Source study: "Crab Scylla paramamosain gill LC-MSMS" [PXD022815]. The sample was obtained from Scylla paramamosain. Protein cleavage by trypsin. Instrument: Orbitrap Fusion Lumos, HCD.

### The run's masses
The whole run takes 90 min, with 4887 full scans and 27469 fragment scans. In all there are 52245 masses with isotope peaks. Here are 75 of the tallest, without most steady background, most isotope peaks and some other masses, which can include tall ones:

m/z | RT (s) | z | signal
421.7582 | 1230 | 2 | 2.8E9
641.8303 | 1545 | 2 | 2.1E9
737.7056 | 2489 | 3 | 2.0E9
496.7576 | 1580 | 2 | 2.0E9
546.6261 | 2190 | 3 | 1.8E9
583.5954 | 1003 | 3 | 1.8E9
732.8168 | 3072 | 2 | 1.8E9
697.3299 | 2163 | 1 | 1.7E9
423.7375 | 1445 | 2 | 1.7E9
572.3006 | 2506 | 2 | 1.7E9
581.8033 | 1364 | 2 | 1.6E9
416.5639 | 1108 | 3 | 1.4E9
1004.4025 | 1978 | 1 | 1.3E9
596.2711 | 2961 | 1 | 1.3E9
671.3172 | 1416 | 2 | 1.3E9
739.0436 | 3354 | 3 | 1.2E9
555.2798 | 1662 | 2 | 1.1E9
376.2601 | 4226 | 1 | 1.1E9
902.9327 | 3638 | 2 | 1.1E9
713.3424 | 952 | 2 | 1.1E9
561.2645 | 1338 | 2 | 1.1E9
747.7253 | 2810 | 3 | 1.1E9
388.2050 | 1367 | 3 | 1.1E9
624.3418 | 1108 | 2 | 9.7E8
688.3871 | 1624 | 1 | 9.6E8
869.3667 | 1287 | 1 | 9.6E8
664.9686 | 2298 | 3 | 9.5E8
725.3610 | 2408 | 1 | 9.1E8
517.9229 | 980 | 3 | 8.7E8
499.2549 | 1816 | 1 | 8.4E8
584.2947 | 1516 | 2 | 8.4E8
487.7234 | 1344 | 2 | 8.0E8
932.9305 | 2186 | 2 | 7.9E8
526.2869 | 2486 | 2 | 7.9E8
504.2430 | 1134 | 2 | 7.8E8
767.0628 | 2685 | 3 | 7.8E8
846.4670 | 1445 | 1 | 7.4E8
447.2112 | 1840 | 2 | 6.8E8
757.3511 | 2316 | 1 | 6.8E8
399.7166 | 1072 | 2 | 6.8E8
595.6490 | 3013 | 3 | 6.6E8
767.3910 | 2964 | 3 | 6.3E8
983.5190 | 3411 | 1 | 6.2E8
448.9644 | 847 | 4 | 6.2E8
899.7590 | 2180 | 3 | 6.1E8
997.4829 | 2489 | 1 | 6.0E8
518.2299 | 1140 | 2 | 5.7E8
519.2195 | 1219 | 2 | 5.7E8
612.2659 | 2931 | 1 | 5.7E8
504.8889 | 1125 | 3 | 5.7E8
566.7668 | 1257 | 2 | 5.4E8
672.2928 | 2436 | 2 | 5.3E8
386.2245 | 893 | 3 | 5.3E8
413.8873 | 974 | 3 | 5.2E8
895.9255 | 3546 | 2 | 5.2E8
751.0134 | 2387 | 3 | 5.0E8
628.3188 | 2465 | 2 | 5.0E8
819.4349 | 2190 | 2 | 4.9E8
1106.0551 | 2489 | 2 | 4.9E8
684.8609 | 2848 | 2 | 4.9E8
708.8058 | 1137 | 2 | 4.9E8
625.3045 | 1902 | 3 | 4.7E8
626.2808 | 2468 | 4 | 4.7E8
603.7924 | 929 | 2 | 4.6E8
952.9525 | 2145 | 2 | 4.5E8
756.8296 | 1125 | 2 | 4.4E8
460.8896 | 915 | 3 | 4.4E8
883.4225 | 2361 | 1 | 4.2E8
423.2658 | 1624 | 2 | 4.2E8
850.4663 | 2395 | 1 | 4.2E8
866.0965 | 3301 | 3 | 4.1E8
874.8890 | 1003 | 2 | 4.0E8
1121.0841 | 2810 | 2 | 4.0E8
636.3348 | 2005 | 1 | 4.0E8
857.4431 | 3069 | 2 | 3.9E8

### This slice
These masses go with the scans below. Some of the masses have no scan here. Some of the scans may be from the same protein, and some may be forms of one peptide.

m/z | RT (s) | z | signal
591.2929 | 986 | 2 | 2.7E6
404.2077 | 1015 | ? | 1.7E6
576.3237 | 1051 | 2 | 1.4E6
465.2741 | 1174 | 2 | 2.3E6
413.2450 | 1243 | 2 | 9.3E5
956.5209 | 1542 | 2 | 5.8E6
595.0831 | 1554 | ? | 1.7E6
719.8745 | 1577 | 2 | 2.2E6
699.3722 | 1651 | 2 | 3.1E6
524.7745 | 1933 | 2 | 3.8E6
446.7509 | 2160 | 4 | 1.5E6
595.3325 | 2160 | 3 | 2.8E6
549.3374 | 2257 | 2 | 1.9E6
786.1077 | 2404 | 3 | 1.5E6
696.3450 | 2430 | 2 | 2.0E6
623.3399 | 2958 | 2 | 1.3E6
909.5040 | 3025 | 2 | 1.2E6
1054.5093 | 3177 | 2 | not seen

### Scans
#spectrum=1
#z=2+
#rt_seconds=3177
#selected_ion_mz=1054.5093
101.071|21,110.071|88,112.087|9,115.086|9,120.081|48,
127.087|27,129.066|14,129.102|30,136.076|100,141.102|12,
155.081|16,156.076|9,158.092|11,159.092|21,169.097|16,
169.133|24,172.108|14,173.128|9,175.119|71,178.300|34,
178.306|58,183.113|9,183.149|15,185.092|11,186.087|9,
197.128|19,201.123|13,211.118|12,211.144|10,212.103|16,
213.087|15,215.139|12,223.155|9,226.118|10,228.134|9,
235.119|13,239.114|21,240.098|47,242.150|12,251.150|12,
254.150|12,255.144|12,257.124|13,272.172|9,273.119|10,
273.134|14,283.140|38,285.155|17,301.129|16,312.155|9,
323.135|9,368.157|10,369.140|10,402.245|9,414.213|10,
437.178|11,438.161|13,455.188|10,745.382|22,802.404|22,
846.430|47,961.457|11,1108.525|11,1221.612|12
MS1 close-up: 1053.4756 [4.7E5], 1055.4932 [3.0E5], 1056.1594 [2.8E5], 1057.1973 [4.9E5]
Assignments: y1 at 175.12 | imm F at 120.08 | y8 at 846.43 | b2-NH3 at 240.10 | y7 at 745.38 | a1 at 101.07 | b2-H2O at 239.11 | b2 at 257.12 | y11 at 1221.61 | y10 at 1108.53 | y1-NH3 at 158.09 | y9 at 961.46 | y2-NH3 at 273.12 | b3-NH3 at 369.14 | b3-H2O at 368.16 | b4-H2O at 455.19 | imm R-NH3 at 112.09
Rank 1: QQESITEALFDTPGSTIDR [90%]
Protein: VWFD domain-containing protein (O3P69_005901, A0AAW0U7J7)

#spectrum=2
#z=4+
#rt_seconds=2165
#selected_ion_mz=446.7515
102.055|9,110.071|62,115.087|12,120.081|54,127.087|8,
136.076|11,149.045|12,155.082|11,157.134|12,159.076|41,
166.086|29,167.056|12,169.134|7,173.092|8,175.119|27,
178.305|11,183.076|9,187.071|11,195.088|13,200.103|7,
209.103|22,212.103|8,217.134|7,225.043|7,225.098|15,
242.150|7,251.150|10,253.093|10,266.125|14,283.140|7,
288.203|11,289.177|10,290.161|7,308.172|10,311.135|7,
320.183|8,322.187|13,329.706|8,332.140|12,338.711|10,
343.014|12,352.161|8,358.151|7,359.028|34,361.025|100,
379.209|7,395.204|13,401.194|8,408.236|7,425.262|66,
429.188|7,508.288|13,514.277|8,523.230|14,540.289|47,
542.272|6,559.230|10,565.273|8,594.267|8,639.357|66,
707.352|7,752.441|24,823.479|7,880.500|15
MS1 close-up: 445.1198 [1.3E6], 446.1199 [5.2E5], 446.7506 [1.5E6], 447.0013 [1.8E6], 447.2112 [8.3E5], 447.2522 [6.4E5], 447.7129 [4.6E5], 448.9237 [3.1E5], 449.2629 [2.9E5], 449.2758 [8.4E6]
Assignments: y5 at 639.36 | y3 at 425.26 | imm H at 110.07 | y4 at 540.29 | y1 at 175.12 | y6 at 752.44 | y8 at 880.50 | b5 at 508.29 | int GLHS at 395.20 | y2 at 288.20 | int GLH at 308.17 | imm E at 102.06 | y5 2+ at 320.18 | int VDH at 352.16 | int AGA at 200.10 | y3-NH3 at 408.24 | y7 at 823.48 | int GAI at 242.15
Rank 1: LGLHSPVEAGAIVDHLR [99%]
Protein: VWFD domain-containing protein (O3P69_005901, A0AAW0U7J7)

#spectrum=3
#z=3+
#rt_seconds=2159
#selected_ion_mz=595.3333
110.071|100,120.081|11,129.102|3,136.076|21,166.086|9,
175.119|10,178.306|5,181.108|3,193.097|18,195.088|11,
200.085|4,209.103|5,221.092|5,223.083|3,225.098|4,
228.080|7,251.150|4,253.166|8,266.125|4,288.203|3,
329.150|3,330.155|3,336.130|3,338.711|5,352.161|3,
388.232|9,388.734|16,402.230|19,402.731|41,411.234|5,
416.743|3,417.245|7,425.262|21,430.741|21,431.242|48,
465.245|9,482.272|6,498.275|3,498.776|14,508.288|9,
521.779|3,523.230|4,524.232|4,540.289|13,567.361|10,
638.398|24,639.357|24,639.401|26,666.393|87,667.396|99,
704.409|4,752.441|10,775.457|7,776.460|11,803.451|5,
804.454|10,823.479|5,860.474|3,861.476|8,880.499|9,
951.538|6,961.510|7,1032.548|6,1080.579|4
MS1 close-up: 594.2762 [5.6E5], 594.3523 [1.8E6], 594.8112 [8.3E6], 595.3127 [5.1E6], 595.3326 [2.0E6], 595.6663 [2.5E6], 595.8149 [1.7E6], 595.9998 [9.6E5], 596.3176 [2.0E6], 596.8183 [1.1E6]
Same neutral mass as scan 2, in a different charge state and at about the same time. Recurring here: scan 2's y1, y2, y3, y4, y5, y6, y7 and y8.
Assignments: imm H at 110.07 | y5 at 639.36 | y3 at 425.26 | y4 at 540.29 | y6 at 752.44 | y1 at 175.12 | int IVDH at 465.25 | y8 at 880.50 | b5 at 508.29 | b10 at 961.51 | y9 at 951.54 | b11 at 1032.55 | y7 at 823.48 | y10 at 1080.58 | b7 at 704.41 | int VDH at 352.16 | y2 at 288.20
Rank 1: LGLHSPVEAGAIVDHLR [99%]
Protein: VWFD domain-containing protein (O3P69_005901, A0AAW0U7J7)

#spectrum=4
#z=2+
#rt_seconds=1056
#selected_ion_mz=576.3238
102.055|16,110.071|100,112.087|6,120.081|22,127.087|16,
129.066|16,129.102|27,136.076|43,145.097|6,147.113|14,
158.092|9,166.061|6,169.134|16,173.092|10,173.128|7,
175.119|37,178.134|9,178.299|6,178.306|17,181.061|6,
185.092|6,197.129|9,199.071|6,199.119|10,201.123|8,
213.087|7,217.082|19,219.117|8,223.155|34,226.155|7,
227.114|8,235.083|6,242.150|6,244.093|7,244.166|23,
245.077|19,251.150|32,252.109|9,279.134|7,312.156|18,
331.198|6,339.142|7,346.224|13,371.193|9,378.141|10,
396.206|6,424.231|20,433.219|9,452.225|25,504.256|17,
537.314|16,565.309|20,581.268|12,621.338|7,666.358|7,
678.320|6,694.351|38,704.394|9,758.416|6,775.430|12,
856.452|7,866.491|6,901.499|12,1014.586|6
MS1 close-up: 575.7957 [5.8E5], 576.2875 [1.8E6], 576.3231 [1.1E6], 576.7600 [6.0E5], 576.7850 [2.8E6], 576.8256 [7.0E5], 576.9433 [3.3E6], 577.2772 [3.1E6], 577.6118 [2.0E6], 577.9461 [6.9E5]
Assignments: imm H at 110.07 | a2 at 223.16 | b2 at 251.15 | y1-H2O at 129.10 | y2 at 244.17 | imm E at 102.06 | y1 at 147.11 | b3-H2O at 346.22 | y8 at 901.50 | int IQE at 371.19 | b5 at 621.34 | y2-H2O at 226.16 | y9 at 1014.59 | y3 at 331.20
Rank 1: HLIQELSSPK [99%]
Protein: VWFD domain-containing protein (O3P69_005901, A0AAW0U7J7)

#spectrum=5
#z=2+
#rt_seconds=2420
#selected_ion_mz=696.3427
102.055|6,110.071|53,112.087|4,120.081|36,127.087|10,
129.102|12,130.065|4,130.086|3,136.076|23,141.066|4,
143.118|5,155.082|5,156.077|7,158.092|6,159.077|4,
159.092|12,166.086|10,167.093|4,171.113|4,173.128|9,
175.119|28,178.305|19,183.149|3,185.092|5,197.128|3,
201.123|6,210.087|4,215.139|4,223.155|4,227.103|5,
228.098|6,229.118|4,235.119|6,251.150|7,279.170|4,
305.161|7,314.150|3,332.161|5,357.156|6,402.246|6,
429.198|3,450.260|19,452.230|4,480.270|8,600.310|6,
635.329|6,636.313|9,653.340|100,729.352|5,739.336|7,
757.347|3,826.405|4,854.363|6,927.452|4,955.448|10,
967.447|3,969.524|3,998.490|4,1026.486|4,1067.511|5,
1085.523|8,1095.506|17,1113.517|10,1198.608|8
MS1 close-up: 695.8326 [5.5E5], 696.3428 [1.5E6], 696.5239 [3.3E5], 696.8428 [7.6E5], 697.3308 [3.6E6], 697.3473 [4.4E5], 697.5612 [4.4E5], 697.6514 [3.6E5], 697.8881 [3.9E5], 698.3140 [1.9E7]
Assignments: imm F at 120.08 | b11-H2O at 1095.51 | b11 at 1113.52 | b9 at 955.45 | y1 at 166.09 | a11 at 1085.52 | b6 at 600.31 | imm E at 102.06 | b10 at 1026.49 | b8 at 826.41 | a10 at 998.49 | a9 at 927.45 | imm R-NH3 at 112.09 | y2 at 279.17
Rank 1: GALDSRPEEASLF [85%]
Protein: VWFD domain-containing protein (O3P69_005901, A0AAW0U7J7)

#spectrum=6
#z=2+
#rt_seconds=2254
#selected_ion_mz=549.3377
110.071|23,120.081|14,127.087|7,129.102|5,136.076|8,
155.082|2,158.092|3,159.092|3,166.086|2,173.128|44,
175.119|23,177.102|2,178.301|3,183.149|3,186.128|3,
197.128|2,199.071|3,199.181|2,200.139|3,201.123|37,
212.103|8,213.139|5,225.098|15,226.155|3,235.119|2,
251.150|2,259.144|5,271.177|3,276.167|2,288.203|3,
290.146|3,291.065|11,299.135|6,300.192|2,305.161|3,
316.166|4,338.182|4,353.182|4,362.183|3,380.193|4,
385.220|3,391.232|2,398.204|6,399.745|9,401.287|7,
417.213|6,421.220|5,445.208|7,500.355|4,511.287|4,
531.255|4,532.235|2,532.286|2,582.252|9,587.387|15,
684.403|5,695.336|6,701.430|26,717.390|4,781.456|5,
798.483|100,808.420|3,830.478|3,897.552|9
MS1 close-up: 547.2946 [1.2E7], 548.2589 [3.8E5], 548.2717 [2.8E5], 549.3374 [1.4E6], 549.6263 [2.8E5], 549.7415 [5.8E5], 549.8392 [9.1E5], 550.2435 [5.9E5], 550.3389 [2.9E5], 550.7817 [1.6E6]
Assignments: y7 at 798.48 | a2 at 173.13 | b2 at 201.12 | y6 at 701.43 | y1 at 175.12 | y5 at 587.39 | y7 2+ at 399.75 | y8 at 897.55 | int PN at 212.10 | y3 at 401.29 | int VPNS at 398.20 | int PNS at 299.14 | y7-NH3 at 781.46 | y6-NH3 at 684.40 | y4 at 500.36 | b5 at 511.29 | y2 at 288.20 | y1-NH3 at 158.09 | y2-NH3 at 271.18 | y7-NH3 2+ at 391.23 | b3 at 300.19 | int VP at 197.13
Rank 1: SLVPNSVILR [99%]
Protein: VWFD domain-containing protein (O3P69_005901, A0AAW0U7J7)

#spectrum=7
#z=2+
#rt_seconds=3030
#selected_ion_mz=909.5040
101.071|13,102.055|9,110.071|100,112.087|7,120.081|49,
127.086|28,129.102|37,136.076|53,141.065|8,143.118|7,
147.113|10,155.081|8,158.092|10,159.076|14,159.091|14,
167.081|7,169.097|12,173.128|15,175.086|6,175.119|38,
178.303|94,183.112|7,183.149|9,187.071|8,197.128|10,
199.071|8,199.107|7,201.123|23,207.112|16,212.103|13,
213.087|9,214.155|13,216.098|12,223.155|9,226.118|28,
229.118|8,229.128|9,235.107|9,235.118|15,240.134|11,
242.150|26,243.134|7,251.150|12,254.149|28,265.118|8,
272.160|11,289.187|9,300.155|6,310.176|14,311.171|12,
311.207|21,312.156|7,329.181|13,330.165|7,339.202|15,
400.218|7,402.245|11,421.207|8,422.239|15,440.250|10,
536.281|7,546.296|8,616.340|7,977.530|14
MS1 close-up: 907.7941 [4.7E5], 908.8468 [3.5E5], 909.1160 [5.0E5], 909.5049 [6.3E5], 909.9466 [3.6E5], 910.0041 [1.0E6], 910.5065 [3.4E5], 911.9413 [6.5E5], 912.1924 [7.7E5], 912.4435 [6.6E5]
Assignments: imm Y at 136.08 | y1-H2O at 129.10 | b3-H2O at 254.15 | y2 at 310.18 | y9 at 977.53 | b2 at 159.08 | imm Q at 101.07 | b3 at 272.16 | y1 at 147.11 | imm E at 102.06 | y3-H2O at 421.21 | b2-H2O at 141.07 | b4 at 400.22
Rank 1: ASLQISQIPAGITVEYK [75%]
Protein: VWFD domain-containing protein (O3P69_005901, A0AAW0U7J7), if the peptide is right

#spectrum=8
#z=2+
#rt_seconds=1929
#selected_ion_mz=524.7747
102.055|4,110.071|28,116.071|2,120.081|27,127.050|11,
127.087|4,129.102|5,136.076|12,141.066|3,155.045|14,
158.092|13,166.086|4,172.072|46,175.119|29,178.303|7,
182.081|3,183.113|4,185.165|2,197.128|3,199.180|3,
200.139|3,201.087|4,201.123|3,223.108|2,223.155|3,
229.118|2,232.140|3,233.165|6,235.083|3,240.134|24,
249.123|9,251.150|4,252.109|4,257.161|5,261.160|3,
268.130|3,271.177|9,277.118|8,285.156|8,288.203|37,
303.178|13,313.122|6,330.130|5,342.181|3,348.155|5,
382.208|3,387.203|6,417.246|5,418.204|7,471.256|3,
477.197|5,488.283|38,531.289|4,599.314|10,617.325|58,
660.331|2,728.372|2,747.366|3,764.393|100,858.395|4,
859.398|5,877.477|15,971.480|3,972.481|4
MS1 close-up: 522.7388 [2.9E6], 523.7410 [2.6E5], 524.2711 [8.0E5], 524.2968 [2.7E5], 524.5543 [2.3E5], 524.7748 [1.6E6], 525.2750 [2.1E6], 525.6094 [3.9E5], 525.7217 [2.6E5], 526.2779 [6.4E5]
Assignments: y6 at 764.39 | y5 at 617.33 | b2 at 172.07 | y4 at 488.28 | y2 at 288.20 | y1 at 175.12 | imm F at 120.08 | y7 at 877.48 | b2-NH3 at 155.05 | y1-NH3 at 158.09 | y5-H2O at 599.31 | y2-NH3 at 271.18 | int FE-CO at 249.12 | int FE at 277.12 | b3 at 285.16 | int IF-CO at 233.17 | int FEAE at 477.20 | int FEA at 348.16 | a3 at 257.16 | int EAE at 330.13 | y3 at 417.25 | int EA at 201.09 | imm E at 102.06 | y6-NH3 at 747.37 | b3-NH3 at 268.13 | int IF at 261.16 | y4-NH3 at 471.26
Rank 1: GNIFEAEIR [99%]
Protein: VWFD domain-containing protein (O3P69_005901, A0AAW0U7J7)

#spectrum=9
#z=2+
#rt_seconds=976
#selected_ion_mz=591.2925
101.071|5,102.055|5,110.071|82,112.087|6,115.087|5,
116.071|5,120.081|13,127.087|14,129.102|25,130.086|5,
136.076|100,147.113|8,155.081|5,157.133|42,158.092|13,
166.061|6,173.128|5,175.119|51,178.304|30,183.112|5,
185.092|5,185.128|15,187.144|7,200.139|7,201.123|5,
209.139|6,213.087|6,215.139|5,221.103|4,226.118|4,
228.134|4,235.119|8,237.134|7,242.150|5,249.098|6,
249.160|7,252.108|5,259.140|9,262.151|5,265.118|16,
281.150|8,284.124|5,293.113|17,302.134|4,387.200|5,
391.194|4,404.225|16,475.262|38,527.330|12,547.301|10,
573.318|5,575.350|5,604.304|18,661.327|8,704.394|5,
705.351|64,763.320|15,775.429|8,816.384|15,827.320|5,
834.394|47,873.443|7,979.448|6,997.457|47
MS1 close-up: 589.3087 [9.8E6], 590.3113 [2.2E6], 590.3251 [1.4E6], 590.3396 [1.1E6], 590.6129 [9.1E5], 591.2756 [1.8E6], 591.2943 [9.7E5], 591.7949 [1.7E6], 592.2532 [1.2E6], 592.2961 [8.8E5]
Assignments: imm Y at 136.08 | y7 at 705.35 | y1 at 175.12 | y9 at 997.46 | y8 at 834.39 | a2 at 157.13 | y5 at 475.26 | y6 at 604.30 | int YE at 293.11 | int YE-CO at 265.12 | y4 at 404.23 | b2 at 185.13 | y8-H2O at 816.38 | y1-NH3 at 158.09 | y2-NH3 at 259.14 | imm R-NH3 at 112.09 | y9-H2O at 979.45 | imm E at 102.06 | int TEA-H2O at 284.12 | y4-NH3 at 387.20 | int TEA at 302.13
Rank 1: ALYETEAGATR [99%]
Protein: VWFD domain-containing protein (O3P69_005901, A0AAW0U7J7)

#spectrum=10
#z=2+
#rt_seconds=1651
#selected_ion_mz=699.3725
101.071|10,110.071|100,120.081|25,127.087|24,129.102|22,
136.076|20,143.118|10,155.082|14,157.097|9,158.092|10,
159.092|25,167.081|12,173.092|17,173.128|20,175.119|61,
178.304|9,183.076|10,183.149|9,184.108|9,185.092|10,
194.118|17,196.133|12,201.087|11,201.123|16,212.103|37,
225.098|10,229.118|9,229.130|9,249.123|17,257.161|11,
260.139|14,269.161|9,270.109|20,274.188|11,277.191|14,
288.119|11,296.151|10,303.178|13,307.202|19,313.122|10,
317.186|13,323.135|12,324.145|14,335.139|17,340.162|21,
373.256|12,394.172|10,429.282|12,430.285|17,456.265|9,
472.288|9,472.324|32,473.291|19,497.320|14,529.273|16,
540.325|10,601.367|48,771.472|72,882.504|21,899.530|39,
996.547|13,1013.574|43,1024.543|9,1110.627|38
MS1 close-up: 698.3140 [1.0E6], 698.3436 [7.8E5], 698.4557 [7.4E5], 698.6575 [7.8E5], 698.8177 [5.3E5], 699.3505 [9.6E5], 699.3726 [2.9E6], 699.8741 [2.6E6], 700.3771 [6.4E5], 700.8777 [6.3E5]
Assignments: y7 at 771.47 | y1 at 175.12 | y5 at 601.37 | y9 at 1013.57 | y8 at 899.53 | y10 at 1110.63 | y4 at 472.32 | int PNQ at 340.16 | y8-NH3 at 882.50 | b3-H2O at 270.11 | a2 at 173.09 | y9-NH3 at 996.55 | y3 at 373.26 | y2-NH3 at 257.16 | b2 at 201.09 | y2 at 274.19 | b3 at 288.12 | y1-NH3 at 158.09 | imm Q at 101.07 | b2-H2O at 183.08
Rank 1: EASPNQAVEVVVR [99%]
Protein: VWFD domain-containing protein (O3P69_005901, A0AAW0U7J7)

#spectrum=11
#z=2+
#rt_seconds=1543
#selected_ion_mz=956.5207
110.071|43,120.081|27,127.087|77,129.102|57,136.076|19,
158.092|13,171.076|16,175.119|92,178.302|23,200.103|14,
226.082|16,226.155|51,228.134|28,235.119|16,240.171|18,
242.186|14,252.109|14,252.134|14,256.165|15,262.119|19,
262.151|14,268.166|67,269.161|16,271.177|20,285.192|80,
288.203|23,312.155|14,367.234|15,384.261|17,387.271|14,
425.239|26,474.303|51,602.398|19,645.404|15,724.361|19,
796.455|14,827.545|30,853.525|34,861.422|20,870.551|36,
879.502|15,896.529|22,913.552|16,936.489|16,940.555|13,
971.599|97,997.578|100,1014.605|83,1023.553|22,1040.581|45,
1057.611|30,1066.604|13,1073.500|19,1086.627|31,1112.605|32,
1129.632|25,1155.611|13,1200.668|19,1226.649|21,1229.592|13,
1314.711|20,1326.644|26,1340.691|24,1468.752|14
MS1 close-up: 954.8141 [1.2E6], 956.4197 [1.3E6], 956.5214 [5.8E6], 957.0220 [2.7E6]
Assignments: none made
Rank 1: no confident match

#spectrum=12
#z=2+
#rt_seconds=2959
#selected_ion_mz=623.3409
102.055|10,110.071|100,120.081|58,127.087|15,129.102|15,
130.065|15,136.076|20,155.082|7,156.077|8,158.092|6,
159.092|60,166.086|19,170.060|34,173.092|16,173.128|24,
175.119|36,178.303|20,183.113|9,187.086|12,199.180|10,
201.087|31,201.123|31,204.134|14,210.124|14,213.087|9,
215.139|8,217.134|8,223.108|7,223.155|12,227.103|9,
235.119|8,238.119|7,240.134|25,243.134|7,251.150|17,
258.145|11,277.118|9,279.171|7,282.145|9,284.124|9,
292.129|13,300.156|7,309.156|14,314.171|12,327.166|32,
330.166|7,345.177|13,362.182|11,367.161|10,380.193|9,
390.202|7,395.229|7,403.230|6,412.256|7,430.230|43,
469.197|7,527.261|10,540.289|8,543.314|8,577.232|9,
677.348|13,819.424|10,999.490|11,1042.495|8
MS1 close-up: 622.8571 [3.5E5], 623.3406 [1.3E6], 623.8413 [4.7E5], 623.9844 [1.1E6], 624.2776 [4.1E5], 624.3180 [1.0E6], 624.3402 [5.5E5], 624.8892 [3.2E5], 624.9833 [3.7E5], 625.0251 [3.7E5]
Assignments: imm F at 120.08 | y4 at 430.23 | b2 at 201.09 | a2 at 173.09 | y1-H2O at 129.10 | y2 at 204.13 | b3 at 314.17 | y7 at 819.42 | imm E at 102.06 | y5 at 543.31
Rank 1: AELLFELPEGK [99%]
Protein: VWFD domain-containing protein (O3P69_005901, A0AAW0U7J7)

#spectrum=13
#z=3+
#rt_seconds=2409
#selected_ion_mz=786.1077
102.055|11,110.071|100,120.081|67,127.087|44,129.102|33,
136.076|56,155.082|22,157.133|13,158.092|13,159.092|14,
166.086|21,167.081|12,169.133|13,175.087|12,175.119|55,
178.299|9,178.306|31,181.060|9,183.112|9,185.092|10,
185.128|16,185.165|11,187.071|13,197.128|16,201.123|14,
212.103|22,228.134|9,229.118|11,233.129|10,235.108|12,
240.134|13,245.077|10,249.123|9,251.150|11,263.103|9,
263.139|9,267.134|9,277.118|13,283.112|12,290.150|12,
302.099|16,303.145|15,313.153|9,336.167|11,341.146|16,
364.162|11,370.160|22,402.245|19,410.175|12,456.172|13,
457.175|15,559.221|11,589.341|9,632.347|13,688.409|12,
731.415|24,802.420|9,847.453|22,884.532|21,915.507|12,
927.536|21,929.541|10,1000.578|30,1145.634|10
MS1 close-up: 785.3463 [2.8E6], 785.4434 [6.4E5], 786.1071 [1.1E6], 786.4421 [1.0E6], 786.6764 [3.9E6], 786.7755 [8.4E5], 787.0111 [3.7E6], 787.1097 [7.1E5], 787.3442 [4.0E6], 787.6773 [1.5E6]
Assignments: imm H at 110.07 | y1 at 175.12 | y6 at 731.42 | y8 at 927.54 | b2 at 185.13 | y1-NH3 at 158.09 | y5 at 632.35 | a2 at 157.13 | imm E at 102.06 | b11 at 1145.63
Rank 1: LAIVANPSHLEAVNPVVQGK[+43.0058]TR [30%]
Protein: 2-oxoglutarate dehydrogenase complex component E1 (O3P69_000035, A0AAW0UVU4), if the peptide is right

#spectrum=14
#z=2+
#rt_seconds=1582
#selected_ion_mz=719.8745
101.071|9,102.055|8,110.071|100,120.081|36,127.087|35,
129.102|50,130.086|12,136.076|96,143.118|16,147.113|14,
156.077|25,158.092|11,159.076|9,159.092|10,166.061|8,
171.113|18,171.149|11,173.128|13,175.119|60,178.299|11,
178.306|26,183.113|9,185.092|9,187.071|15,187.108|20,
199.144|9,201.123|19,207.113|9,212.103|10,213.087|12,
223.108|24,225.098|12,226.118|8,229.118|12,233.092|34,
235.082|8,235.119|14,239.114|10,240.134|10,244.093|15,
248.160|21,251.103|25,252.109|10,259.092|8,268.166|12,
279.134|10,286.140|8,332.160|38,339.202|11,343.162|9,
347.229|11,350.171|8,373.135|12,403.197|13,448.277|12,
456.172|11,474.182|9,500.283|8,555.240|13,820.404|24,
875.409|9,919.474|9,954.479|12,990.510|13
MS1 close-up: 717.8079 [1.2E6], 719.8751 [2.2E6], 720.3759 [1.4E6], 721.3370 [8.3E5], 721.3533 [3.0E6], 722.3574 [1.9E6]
Assignments: imm Y at 136.08 | y1-H2O at 129.10 | b3-H2O at 332.16 | b2-H2O at 233.09 | b2 at 251.10 | y8 at 820.40 | a2 at 223.11 | y2 at 248.16 | int GGE at 244.09 | y1 at 147.11 | y10 at 990.51 | y1-NH3 at 130.09 | int GGEE at 373.14 | y4 at 448.28 | y3 at 347.23 | int VGGE at 343.16 | y9 at 919.47 | b3 at 350.17 | imm E at 102.06
Rank 1: YSVVAVGGEETVTK [99%]
Protein: VWFD domain-containing protein (O3P69_005901, A0AAW0U7J7)

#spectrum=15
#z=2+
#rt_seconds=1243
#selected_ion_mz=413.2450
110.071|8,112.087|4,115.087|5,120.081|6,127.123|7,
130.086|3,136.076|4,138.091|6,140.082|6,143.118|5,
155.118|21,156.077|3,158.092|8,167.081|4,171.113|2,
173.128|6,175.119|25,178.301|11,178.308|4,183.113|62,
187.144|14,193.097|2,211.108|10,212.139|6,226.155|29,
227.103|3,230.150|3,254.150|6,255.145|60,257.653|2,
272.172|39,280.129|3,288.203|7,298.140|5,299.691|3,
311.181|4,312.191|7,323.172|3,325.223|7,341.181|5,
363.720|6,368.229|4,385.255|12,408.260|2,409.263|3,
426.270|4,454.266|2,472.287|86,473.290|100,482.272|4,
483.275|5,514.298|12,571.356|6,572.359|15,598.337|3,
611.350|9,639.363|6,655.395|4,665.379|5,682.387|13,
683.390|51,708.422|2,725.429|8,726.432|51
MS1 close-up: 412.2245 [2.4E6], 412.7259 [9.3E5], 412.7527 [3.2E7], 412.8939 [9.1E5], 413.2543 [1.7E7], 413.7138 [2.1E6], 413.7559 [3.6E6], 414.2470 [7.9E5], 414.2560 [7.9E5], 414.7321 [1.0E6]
Assignments: y1 at 175.12 | a2 at 187.14 | y4 at 514.30 | y5 at 611.35 | y1-NH3 at 158.09 | y2 at 288.20 | b3 at 312.19 | imm R-NH3 at 112.09 | y4 2+ at 257.65
Rank 1: TLPPELR [90%]
Protein: VWFD domain-containing protein (O3P69_005901, A0AAW0U7J7)

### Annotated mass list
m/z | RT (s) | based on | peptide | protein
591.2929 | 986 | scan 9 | ALYETEAGATR | VWFD domain-containing protein (A0AAW0U7J7)
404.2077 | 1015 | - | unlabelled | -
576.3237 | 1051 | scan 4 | HLIQELSSPK | VWFD domain-containing protein (A0AAW0U7J7)
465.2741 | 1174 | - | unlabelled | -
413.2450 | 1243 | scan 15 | TLPPELR | VWFD domain-containing protein (A0AAW0U7J7)
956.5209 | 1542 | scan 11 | unlabelled | -
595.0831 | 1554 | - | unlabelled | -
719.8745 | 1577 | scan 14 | YSVVAVGGEETVTK | VWFD domain-containing protein (A0AAW0U7J7)
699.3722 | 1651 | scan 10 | EASPNQAVEVVVR | VWFD domain-containing protein (A0AAW0U7J7)
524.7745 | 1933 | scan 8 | GNIFEAEIR | VWFD domain-containing protein (A0AAW0U7J7)
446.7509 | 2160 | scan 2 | LGLHSPVEAGAIVDHLR | VWFD domain-containing protein (A0AAW0U7J7)
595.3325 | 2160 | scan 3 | LGLHSPVEAGAIVDHLR | VWFD domain-containing protein (A0AAW0U7J7)
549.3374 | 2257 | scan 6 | SLVPNSVILR | VWFD domain-containing protein (A0AAW0U7J7)
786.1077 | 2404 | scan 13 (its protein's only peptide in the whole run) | LAIVANPSHLEAVNPVVQGK[+43.0058]TR (only a guess) | 2-oxoglutarate dehydrogenase complex component E1 (A0AAW0UVU4), if the peptide is right (rests on one peptide)
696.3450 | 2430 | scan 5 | GALDSRPEEASLF | VWFD domain-containing protein (A0AAW0U7J7)
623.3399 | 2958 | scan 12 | AELLFELPEGK | VWFD domain-containing protein (A0AAW0U7J7)
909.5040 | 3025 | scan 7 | ASLQISQIPAGITVEYK (uncertain) | VWFD domain-containing protein (A0AAW0U7J7), if the peptide is right
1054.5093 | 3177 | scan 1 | QQESITEALFDTPGSTIDR | VWFD domain-containing protein (A0AAW0U7J7)

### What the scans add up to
- Scans 1, 2, 3, 4, 5, 6, 8, 9, 10, 12, 14 and 15: 11 peptides of VWFD domain-containing protein (O3P69_005901, A0AAW0U7J7). These scans cover residues 106-112, 376-385, 579-597, 1006-1018, 1684-1692, 2220-2230, 2810-2819, 4544-4556, 4601-4617, 5193-5203 and 5472-5485 of its 5729 residues. Scan 7 may belong here too.